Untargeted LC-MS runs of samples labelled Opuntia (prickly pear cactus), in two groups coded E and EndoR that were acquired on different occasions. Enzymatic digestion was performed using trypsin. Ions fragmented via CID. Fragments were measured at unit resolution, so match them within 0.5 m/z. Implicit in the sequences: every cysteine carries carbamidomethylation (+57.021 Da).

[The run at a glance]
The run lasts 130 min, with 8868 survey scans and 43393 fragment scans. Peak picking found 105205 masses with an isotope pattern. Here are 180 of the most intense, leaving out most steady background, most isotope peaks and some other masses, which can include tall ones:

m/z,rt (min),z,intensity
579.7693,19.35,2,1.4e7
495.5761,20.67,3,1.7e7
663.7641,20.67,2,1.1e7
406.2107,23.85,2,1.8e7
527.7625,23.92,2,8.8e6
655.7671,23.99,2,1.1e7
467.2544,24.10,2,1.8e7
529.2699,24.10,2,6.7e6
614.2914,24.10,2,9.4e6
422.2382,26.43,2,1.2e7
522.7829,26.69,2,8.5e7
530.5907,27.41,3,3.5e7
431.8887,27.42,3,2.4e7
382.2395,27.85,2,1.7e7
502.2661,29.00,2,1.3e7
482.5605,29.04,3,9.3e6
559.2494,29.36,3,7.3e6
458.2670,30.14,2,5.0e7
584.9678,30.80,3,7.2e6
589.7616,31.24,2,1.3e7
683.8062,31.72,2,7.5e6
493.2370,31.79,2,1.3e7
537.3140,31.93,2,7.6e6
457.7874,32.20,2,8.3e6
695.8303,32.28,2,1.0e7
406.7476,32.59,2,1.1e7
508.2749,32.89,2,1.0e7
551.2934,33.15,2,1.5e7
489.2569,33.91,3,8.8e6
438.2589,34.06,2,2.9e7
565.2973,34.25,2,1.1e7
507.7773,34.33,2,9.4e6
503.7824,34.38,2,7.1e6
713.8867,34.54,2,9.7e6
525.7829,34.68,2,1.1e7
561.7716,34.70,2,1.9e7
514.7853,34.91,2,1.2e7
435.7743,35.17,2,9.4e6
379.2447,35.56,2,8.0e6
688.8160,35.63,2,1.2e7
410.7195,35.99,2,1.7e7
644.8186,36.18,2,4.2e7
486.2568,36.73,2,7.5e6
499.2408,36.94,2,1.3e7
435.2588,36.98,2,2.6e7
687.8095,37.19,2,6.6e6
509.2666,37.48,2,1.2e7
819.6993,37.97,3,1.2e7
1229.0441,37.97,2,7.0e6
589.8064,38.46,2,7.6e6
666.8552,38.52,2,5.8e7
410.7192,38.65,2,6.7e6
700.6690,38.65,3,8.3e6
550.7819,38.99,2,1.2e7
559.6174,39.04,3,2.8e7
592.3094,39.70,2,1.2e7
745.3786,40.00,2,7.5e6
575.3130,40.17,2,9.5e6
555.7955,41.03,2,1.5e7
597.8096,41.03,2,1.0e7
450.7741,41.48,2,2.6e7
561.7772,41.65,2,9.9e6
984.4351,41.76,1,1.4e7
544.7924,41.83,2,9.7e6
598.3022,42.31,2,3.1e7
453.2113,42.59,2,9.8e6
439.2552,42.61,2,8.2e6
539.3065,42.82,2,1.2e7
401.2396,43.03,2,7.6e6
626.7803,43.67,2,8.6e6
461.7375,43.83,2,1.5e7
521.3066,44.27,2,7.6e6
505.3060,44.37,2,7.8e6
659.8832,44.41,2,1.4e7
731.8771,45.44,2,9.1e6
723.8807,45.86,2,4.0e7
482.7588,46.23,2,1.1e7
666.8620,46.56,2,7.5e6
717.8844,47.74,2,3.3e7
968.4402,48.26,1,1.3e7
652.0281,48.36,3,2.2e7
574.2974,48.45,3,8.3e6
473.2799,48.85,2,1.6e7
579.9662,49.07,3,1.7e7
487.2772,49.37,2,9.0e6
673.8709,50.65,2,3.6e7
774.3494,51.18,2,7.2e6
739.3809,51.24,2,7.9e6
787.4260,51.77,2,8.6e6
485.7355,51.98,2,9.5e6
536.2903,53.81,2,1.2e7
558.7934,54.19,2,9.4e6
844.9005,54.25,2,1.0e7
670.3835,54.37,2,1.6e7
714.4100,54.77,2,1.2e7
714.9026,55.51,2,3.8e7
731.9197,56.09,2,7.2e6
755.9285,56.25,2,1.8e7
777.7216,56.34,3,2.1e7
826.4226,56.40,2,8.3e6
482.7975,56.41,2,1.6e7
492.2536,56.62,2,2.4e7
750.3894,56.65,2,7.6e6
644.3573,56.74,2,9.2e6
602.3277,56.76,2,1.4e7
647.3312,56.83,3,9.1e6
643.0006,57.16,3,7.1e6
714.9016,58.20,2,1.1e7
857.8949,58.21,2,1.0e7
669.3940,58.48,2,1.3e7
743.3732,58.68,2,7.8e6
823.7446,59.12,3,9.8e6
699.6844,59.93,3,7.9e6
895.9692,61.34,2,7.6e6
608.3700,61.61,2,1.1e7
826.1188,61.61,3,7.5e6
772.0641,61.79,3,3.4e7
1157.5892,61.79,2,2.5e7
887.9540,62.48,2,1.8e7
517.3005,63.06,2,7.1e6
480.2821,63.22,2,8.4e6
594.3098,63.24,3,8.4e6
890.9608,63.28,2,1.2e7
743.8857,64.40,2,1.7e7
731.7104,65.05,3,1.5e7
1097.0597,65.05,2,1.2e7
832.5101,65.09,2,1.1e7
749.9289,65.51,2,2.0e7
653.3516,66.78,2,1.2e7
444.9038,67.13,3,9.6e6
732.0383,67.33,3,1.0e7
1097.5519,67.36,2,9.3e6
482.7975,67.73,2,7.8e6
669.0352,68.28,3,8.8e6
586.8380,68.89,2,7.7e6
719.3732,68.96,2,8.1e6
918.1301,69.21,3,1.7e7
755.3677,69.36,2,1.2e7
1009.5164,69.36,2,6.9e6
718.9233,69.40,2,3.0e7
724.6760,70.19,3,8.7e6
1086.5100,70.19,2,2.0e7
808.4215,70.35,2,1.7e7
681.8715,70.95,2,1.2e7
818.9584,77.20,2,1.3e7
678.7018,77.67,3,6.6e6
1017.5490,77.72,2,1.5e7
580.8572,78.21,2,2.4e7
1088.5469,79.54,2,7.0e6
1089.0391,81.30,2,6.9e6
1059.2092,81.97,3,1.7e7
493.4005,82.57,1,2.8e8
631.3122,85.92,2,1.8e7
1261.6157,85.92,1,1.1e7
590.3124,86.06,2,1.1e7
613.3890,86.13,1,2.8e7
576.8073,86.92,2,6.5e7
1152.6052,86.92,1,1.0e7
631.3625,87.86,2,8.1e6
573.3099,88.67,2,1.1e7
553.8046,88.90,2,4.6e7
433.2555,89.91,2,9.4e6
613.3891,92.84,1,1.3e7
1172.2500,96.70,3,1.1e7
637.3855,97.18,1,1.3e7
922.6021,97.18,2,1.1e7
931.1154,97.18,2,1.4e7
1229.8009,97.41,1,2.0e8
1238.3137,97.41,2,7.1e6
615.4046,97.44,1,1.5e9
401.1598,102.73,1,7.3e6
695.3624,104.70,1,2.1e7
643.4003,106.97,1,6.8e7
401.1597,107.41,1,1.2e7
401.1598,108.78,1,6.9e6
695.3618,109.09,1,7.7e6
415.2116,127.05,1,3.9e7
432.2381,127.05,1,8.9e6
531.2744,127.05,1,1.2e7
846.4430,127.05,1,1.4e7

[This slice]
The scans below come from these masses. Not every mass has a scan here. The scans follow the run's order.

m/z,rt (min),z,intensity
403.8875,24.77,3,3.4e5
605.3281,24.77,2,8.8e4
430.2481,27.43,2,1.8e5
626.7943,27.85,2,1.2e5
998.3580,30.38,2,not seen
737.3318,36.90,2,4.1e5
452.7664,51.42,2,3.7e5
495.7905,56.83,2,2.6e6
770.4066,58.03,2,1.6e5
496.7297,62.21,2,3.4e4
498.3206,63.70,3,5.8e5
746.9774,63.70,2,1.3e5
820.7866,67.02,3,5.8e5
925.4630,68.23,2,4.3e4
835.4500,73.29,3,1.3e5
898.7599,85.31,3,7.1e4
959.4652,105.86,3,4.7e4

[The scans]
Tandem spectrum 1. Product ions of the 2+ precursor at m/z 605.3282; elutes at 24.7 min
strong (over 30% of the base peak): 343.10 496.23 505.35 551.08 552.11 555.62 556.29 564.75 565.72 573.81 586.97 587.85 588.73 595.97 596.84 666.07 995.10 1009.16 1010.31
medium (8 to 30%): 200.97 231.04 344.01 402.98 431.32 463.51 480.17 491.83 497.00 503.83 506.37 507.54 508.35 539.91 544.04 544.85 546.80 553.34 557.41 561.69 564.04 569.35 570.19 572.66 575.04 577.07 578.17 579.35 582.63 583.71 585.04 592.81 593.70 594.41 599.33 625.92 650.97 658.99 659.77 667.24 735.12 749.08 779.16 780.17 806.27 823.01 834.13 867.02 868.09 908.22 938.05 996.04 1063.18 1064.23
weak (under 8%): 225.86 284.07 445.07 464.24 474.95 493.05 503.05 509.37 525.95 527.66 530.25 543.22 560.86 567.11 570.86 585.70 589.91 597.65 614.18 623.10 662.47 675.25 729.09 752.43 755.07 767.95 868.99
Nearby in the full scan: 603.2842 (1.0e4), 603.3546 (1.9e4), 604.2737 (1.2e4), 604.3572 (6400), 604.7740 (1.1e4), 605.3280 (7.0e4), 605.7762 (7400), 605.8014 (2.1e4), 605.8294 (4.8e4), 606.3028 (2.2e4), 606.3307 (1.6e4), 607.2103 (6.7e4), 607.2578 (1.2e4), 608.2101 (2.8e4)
Proposed peptide: VTTELDAHPVK
ID confidence: 99%
Also possible: none
Peak identities:
200.97,b2
343.10,y3
402.98,a4
480.17,y4
505.35,y9(2+)
525.95,b5-18
544.04,b5
551.08,y5
555.62,y10(2+)
595.97,precursor-18(2+)
658.99,b6
666.07,y6
667.24,y6 13C
779.16,y7
780.17,y7 13C
908.22,y8
1009.16,y9

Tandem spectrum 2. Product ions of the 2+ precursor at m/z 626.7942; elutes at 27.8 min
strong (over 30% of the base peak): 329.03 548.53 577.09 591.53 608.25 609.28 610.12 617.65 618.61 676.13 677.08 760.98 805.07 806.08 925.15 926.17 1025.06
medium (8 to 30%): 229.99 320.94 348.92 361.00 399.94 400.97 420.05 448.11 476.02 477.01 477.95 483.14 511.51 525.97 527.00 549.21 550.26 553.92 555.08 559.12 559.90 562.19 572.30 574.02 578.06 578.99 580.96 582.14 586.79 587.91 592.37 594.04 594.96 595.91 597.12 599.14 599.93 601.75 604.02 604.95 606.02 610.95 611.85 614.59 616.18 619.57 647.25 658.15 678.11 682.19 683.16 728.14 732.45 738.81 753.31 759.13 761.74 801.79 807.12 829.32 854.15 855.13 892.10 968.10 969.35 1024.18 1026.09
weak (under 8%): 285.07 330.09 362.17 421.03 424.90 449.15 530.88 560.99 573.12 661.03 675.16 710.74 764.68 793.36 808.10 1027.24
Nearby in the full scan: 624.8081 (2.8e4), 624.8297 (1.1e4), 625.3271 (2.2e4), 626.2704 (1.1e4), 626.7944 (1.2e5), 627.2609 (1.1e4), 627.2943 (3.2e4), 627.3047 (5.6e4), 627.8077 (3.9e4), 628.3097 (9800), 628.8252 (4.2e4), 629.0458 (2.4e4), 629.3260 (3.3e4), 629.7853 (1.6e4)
Proposed peptide: VGAGYEVTDGER
ID confidence: 99%
Also possible: none
Peak identities:
285.07,b4
361.00,y3
420.05,a5
448.11,b5
476.02,y4
548.53,y10(2+)
559.12,b6-18 or y5-18
577.09,y5 or b6
617.65,precursor-18(2+)
658.15,b7-18 or y6-18
676.13,y6
677.08,y6 13C
805.07,y7
806.08,y7 13C

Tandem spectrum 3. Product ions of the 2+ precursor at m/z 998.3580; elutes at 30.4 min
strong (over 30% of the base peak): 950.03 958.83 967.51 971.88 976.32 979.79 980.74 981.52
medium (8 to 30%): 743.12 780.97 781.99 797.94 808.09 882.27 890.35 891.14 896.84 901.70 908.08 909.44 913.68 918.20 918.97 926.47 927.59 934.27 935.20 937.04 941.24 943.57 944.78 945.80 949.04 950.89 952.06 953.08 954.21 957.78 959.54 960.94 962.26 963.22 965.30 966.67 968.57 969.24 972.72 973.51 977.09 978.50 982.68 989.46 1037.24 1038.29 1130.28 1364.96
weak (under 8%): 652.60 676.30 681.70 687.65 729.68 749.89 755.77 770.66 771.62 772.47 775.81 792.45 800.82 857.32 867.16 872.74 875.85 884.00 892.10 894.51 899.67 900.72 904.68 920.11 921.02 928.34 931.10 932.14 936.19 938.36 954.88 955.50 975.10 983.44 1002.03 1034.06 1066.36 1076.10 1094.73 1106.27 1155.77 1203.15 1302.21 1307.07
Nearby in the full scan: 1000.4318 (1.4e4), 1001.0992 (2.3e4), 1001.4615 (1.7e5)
Proposed peptide: not identified

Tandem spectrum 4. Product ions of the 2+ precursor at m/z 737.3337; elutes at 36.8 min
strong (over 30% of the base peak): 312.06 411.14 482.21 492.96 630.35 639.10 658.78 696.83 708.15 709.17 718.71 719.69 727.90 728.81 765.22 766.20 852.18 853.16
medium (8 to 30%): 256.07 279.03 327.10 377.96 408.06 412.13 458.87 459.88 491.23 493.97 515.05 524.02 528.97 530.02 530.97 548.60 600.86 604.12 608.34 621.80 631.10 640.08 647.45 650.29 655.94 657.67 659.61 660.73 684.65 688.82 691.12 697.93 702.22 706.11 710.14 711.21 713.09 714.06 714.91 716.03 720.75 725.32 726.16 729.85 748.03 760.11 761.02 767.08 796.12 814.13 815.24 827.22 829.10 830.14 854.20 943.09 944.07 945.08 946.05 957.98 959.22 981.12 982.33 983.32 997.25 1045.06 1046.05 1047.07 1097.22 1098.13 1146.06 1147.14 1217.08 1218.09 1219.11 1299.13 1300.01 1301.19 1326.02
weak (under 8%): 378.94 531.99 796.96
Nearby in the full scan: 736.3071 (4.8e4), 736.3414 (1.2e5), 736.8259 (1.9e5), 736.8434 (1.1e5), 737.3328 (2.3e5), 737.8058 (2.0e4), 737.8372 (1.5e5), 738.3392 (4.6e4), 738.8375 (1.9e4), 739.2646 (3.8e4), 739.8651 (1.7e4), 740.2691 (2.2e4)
Proposed peptide: [Formyl]-GEYDESGPSIVHR
ID confidence: 85%
Also possible: none
Peak identities:
312.06,y2
377.96,b3
411.14,y3
412.13,y3 13C
491.23,y9(2+)
492.96,b4
493.97,b4 13C
524.02,y4
604.12,b5-18
630.35,y11(2+)
708.15,y6
727.90,precursor-18(2+)
748.03,b7-18
765.22,y7
852.18,y8

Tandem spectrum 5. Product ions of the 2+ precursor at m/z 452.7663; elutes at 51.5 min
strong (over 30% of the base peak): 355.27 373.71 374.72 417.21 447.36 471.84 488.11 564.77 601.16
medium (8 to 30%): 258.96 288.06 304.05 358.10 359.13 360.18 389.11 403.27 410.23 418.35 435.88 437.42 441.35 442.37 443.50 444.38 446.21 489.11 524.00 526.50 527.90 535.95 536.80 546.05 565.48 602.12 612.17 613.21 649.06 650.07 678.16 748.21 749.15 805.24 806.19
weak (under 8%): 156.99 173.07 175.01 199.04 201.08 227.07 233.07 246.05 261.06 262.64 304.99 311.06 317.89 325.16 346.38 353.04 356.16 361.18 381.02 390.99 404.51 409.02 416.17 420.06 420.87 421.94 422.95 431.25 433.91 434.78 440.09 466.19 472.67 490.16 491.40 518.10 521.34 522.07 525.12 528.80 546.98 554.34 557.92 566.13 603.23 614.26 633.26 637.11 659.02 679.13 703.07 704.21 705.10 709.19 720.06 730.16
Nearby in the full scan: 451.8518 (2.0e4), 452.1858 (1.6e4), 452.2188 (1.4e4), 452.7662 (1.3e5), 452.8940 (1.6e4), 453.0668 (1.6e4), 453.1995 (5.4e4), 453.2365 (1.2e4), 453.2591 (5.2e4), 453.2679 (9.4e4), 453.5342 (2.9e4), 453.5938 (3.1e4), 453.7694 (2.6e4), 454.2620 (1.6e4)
Proposed peptide: VGFLEIAR
ID confidence: 99%
Also possible: none
Peak identities:
175.01,y1
246.05,y2
304.05,b3
359.13,y3
360.18,y3 13C
374.72,y6(2+)
389.11,a4
403.27,y7(2+)
417.21,b4
418.35,b4 13C
488.11,y4
489.11,y4 13C
546.05,b5
546.98,b5 13C
601.16,y5
602.12,y5 13C
748.21,y6
749.15,y6 13C
805.24,y7
806.19,y7 13C

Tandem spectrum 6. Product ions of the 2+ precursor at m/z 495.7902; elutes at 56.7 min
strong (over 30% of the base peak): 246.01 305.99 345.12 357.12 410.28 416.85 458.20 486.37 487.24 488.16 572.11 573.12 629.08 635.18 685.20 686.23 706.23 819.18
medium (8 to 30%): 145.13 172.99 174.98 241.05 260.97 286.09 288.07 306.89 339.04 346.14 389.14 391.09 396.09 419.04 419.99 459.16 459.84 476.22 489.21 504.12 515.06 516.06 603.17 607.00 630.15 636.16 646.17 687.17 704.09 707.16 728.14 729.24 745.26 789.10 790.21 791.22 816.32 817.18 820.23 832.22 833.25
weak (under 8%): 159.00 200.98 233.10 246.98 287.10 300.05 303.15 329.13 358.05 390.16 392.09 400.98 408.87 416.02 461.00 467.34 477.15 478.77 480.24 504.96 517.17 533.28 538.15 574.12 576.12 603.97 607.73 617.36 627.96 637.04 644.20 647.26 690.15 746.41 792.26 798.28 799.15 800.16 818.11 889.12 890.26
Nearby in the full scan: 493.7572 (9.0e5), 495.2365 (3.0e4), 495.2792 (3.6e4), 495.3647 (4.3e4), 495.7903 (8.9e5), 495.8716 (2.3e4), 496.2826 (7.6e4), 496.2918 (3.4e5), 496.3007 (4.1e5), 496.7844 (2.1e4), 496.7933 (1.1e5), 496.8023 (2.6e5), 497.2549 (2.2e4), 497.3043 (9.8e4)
Proposed peptide: TGFLNLVAR
ID confidence: 99%
Also possible: none
Peak identities:
159.00,b2
174.98,y1
246.01,y2
288.07,b3-18
305.99,b3
345.12,y3
391.09,a4
416.85,y7(2+)
419.04,b4
458.20,y4
486.37,precursor-18(2+)
515.06,b5-18
516.06,b5-17
517.17,b5-17 13C
533.28,b5
572.11,y5
573.12,y5 13C
646.17,b6
647.26,b6 13C
685.20,y6
686.23,y6 13C
745.26,b7
746.41,b7 13C
798.28,b8-18
816.32,b8

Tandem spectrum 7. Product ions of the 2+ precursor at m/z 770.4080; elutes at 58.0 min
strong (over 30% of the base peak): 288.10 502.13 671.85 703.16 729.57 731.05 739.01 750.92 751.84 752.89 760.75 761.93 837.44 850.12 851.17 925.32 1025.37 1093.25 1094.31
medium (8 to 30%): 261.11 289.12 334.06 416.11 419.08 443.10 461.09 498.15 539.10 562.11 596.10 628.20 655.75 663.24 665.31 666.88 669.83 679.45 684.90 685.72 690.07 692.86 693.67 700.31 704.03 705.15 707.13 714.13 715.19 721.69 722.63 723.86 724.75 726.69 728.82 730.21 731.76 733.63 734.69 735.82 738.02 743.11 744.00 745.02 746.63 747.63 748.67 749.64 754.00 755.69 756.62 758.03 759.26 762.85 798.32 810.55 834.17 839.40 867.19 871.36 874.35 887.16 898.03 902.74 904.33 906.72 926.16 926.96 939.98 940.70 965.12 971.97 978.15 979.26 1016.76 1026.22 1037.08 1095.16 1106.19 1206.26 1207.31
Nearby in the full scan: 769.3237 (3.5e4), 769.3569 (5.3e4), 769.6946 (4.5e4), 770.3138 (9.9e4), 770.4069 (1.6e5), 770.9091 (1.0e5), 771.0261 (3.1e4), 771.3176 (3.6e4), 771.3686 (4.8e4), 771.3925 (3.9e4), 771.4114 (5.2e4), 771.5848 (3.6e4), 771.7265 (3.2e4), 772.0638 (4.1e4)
Proposed peptide: IGYIDQFGTEAVVK
ID confidence: 90%
Also possible: none
Peak identities:
334.06,b3
416.11,y4
419.08,a4
562.11,b5
690.07,b6
703.16,y7
704.03,y7 13C
850.12,y8
978.15,y9 or b9-17
1093.25,y10
1106.19,b10-18
1206.26,y11
1207.31,y11 13C

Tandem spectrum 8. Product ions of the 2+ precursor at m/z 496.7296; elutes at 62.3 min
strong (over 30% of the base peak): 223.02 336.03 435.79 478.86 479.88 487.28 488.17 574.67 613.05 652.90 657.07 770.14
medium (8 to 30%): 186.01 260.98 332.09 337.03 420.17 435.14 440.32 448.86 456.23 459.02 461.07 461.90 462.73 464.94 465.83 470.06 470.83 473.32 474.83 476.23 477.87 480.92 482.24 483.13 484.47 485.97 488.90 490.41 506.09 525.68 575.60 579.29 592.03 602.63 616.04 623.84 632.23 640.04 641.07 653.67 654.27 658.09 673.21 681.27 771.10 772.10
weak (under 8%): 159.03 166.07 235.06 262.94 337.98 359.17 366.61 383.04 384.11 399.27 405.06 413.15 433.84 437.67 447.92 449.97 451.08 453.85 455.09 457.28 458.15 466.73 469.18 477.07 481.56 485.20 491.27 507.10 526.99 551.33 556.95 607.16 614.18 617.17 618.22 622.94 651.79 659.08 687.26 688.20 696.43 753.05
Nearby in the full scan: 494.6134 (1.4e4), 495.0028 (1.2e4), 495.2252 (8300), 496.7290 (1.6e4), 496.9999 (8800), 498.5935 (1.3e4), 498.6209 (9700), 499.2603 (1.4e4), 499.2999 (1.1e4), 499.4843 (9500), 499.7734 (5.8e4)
Proposed peptide: GWDQGLLGM[Oxidation]
ID confidence: 50%
Also possible: GWDQGILGM[Oxidation] (prob. 50%)
I/L variants: identical fragment masses.
Peak identities (best match):
159.03,imm W
166.07,y1
223.02,y2
336.03,y3
359.17,b3
469.18,b4-18
470.06,b4-17
506.09,y5
507.10,y5 13C
526.99,b5-17
657.07,b6
658.09,b6 13C
770.14,b7
771.10,b7 13C

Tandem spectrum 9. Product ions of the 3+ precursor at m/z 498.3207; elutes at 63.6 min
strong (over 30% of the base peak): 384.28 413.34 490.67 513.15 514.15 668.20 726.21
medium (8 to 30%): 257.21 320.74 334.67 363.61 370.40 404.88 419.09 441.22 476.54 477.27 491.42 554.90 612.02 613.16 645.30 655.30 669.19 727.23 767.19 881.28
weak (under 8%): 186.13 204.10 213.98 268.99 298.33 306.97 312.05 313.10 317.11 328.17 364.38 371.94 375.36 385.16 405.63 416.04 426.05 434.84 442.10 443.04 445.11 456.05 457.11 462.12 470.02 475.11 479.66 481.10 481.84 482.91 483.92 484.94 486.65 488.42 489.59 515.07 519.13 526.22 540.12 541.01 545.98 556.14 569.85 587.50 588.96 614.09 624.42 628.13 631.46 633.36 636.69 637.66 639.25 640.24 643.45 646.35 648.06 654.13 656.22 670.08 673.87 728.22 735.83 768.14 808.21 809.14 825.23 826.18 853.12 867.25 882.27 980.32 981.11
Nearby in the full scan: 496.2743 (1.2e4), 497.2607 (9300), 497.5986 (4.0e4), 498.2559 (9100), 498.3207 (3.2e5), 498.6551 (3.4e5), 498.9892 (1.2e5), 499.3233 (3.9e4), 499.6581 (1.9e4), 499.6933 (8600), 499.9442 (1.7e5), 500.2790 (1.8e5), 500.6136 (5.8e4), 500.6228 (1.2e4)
Proposed peptide: VKVDLIVNVPVLGK
ID confidence: 99%
Also possible: none
Peak identities:
257.21,y5(2+)
317.11,y3
334.67,b6(2+)
363.61,y7(2+)
384.28,b7(2+)
413.34,y8(2+)
416.04,y4
441.22,b8(2+)
490.67,b9(2+)
513.15,y5
514.15,y5 13C
645.30,b12(2+)
668.20,b6
669.19,b6 13C
726.21,y7
727.23,y7 13C
767.19,b7
768.14,b7 13C
825.23,y8
826.18,y8 13C
881.28,b8
882.27,b8 13C
980.32,b9

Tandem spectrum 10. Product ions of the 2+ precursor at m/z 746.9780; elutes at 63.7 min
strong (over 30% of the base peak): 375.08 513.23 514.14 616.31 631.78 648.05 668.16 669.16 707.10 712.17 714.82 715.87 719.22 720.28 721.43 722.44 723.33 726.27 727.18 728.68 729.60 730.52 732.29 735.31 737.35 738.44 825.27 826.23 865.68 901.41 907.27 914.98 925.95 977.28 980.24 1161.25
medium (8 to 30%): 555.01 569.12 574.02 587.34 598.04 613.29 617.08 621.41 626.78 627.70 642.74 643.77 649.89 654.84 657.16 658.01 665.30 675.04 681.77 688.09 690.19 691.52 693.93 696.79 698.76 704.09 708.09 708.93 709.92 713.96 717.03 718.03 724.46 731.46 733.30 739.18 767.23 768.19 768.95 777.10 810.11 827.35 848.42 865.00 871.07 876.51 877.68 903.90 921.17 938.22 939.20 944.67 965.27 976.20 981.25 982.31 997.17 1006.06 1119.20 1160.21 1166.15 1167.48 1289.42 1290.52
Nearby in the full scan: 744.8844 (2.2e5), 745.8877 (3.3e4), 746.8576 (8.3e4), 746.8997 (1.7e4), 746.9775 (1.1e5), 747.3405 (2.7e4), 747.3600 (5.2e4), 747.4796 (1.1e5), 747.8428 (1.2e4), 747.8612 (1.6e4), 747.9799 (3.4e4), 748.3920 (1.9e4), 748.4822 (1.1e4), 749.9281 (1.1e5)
Same neutral mass as scan 9, in a different charge state and at about the same time. The peaks in common include scan 9's b6, b7, b9, y5, y7 and y8.
Proposed peptide: VKVDLIVNVPVLGK
ID confidence: 90%
Also possible: none
Peak identities:
513.23,y5
555.01,b5
668.16,b6
726.27,y7
727.18,y7 13C
767.23,b7
825.27,y8
826.23,y8 13C
938.22,y9
980.24,b9
981.25,b9 13C
1289.42,b12

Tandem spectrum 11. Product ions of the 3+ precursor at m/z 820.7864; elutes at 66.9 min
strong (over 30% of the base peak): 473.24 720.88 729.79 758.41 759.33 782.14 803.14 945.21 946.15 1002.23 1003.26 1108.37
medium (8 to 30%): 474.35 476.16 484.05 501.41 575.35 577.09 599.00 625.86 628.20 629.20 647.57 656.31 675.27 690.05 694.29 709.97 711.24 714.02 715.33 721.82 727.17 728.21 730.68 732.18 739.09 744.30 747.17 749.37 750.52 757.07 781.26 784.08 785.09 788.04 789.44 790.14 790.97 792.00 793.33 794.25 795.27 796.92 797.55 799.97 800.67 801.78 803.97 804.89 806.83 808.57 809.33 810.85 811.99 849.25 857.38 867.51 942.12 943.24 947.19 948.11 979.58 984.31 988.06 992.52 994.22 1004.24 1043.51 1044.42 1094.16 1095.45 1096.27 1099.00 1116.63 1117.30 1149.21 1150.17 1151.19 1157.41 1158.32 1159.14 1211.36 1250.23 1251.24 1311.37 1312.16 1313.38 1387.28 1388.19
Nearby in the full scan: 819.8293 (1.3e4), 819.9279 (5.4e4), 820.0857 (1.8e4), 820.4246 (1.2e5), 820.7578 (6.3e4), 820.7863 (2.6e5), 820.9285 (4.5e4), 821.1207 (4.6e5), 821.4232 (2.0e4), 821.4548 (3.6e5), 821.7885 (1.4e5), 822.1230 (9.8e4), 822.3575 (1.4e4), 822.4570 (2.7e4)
Proposed peptide: VETGVLKPGMVVTFGPTGLTTEVK
ID confidence: 70%
Also possible: VETGVIKPGMVVTFGPTGLTTEVK (prob. 30%)
I/L variants: identical fragment masses.
Peak identities (best match):
473.24,y9(2+)
476.16,y4
577.09,y5
599.00,b6
625.86,y12(2+)
656.31,b13(2+)
675.27,y13(2+)
690.05,y6
720.88,b14-18(2+)
727.17,b7
728.21,b7 13C
729.79,b14(2+)
747.17,y7
758.41,b15(2+)
790.14,y15(2+)
806.83,b16(2+)
857.38,b17(2+)
867.51,y17(2+)
945.21,y9
946.15,y9 13C
988.06,y19(2+)
1002.23,y10
1003.26,y10 13C
1043.51,b21(2+)
1108.37,b22(2+)
1116.63,y22(2+)
1157.41,b23(2+)
1311.37,b13

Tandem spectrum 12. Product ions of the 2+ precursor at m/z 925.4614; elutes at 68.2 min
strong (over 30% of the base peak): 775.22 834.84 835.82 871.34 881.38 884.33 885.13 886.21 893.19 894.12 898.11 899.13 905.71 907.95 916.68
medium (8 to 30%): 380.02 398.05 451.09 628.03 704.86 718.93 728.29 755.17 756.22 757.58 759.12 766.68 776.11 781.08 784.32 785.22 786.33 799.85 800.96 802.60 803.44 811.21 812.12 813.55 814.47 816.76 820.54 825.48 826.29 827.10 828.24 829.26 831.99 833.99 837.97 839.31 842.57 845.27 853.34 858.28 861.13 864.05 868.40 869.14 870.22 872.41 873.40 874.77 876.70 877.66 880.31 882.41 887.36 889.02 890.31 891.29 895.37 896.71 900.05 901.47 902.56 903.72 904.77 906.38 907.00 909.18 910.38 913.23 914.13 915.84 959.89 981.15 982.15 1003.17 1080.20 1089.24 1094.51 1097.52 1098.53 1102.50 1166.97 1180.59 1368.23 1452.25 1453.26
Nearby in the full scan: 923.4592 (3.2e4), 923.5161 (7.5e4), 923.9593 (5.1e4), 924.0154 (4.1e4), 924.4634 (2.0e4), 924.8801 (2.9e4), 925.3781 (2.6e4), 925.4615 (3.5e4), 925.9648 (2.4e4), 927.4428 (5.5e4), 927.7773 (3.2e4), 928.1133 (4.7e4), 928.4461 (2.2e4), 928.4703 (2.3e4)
Proposed peptide: HFLPIM[Oxidation]NPGGSSLSLTY
ID confidence: 25%
Also possible: HFLPIM[Oxidation]NPGGSSISLTY (prob. 25%)
I/L variants: identical fragment masses.
Peak identities (best match):
398.05,b3
834.84,b16(2+)
884.33,y9
916.68,precursor-18(2+)

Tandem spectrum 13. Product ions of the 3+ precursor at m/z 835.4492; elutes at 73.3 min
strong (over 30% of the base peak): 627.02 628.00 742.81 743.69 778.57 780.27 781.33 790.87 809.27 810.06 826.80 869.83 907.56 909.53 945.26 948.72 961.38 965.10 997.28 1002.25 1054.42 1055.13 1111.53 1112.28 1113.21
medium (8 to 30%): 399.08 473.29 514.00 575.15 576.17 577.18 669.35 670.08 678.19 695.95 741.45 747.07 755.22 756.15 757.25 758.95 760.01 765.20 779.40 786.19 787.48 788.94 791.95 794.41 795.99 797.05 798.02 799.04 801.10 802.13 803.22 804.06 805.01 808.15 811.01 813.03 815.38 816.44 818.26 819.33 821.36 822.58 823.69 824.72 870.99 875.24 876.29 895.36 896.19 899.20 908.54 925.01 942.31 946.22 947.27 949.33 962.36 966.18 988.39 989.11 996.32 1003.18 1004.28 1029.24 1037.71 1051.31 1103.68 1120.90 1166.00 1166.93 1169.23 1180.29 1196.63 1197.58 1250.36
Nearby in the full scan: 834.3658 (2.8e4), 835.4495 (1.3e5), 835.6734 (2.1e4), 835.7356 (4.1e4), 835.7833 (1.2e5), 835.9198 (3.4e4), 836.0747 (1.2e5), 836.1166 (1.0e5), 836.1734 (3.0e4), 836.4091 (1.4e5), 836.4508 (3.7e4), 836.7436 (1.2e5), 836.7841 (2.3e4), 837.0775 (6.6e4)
Proposed peptide: [Formyl]-VETGVLKPGM[Oxidation]VVTFGPTGLTTEVK
ID confidence: 40%
Also possible: [Formyl]-VETGVIKPGM[Oxidation]VVTFGPTGLTTEVK (prob. 40%); [Formyl]-VETGVLKP[Oxidation]GMVVTFGPTGLTTEVK (prob. 5%)
Peak identities (best match):
514.00,b5
577.18,y5
627.02,b6
628.00,b12(2+)
678.19,b13(2+)
747.07,y7
755.22,b7
780.27,b15(2+)
826.80,y16(2+)
875.24,y17(2+)
907.56,b18(2+)
945.26,y9
946.22,y9 13C
1002.25,y10
1003.18,y10 13C
1250.36,y12

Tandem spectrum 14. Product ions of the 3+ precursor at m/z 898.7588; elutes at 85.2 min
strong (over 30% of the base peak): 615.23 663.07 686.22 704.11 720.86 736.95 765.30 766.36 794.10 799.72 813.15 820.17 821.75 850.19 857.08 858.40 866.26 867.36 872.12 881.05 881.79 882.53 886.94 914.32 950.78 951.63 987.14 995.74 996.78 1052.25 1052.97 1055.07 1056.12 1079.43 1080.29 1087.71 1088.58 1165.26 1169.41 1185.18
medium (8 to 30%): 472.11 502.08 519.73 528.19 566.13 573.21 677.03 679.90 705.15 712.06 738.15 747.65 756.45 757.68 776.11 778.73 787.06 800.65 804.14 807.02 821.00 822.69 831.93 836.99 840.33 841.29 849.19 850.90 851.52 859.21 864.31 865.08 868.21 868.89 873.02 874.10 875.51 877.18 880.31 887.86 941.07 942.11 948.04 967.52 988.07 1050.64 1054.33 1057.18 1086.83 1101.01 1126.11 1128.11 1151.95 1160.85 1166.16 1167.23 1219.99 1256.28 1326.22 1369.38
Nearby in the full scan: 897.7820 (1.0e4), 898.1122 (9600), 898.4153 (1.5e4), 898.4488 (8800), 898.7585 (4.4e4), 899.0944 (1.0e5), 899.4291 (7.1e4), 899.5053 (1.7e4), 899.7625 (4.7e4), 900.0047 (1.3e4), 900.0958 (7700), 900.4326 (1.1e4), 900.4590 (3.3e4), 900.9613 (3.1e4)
Proposed peptide: LAATYALYNALGFAQANFNNDM[Oxidation]ER
ID confidence: 99%
Also possible: none
Peak identities:
502.08,b5-18
528.19,y8(2+)
566.13,y4
679.90,y5
704.11,b7
705.15,b7 13C
720.86,b14(2+)
736.95,y12(2+)
765.30,y13(2+)
794.10,y6
820.17,b16(2+)
821.75,y14(2+)
857.08,y15(2+)
867.36,b8
868.21,b8 13C
877.18,b17(2+)
914.32,y16(2+)
941.07,y7
950.78,b18(2+)
995.74,y17(2+)
1052.25,b10 or y18(2+)
1055.07,y8
1056.12,y8 13C
1087.71,y19(2+)
1126.11,y9
1165.26,b11
1166.16,b11 13C
1169.41,y20(2+)
1219.99,y21(2+)
1369.38,b13

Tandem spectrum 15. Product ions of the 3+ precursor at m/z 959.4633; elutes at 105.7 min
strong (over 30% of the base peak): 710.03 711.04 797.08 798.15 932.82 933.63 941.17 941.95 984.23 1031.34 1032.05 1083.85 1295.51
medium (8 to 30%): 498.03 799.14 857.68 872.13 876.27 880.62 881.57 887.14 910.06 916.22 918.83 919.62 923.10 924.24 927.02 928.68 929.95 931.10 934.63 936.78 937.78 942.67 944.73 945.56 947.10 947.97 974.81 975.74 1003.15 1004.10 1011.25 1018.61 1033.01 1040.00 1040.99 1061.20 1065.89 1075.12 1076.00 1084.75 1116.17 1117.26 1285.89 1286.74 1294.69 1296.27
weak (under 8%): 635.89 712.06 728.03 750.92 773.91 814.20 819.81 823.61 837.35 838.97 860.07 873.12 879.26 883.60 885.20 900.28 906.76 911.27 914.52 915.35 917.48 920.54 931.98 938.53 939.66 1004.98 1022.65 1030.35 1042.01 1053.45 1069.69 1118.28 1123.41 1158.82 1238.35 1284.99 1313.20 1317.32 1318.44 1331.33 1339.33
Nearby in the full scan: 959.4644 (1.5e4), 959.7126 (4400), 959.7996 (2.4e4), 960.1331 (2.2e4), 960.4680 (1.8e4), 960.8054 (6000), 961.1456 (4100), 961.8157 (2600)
Proposed peptide: [Acetyl]-ASSPETLQFLSQCFLNTLSPDPEPR
ID confidence: 99%
Also possible: none
Peak identities:
498.03,y4
710.03,y6
711.04,y6 13C
728.03,b7
797.08,y7
798.15,y7 13C
819.81,b14(2+)
837.35,y14(2+)
876.27,b15(2+)
880.62,y15(2+)
910.06,y8
984.23,b17(2+)
1003.15,b9
1004.10,b9 13C
1011.25,y9
1031.34,b18-18(2+)
1075.12,y18(2+) or b19-18(2+)
1083.85,b19(2+)
1116.17,b10
1117.26,b10 13C
1295.51,y22(2+)
1331.33,b12

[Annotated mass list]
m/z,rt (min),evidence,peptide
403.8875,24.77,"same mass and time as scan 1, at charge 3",VTTELDAHPVK
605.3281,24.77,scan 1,VTTELDAHPVK
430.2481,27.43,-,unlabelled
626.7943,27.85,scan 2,VGAGYEVTDGER
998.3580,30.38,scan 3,unlabelled
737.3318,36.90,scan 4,[Formyl]-GEYDESGPSIVHR
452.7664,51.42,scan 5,VGFLEIAR
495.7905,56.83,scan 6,TGFLNLVAR
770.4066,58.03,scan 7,IGYIDQFGTEAVVK
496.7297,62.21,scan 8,GWDQGLLGM[Oxidation] (I or L uncertain)
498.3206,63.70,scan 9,VKVDLIVNVPVLGK
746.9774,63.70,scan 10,VKVDLIVNVPVLGK
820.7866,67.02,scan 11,VETGVLKPGMVVTFGPTGLTTEVK (I or L uncertain)
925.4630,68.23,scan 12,HFLPIM[Oxidation]NPGGSSLSLTY (only a guess)
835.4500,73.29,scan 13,[Formyl]-VETGVLKPGM[Oxidation]VVTFGPTGLTTEVK (site uncertain)
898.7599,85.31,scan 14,LAATYALYNALGFAQANFNNDM[Oxidation]ER
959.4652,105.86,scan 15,[Acetyl]-ASSPETLQFLSQCFLNTLSPDPEPR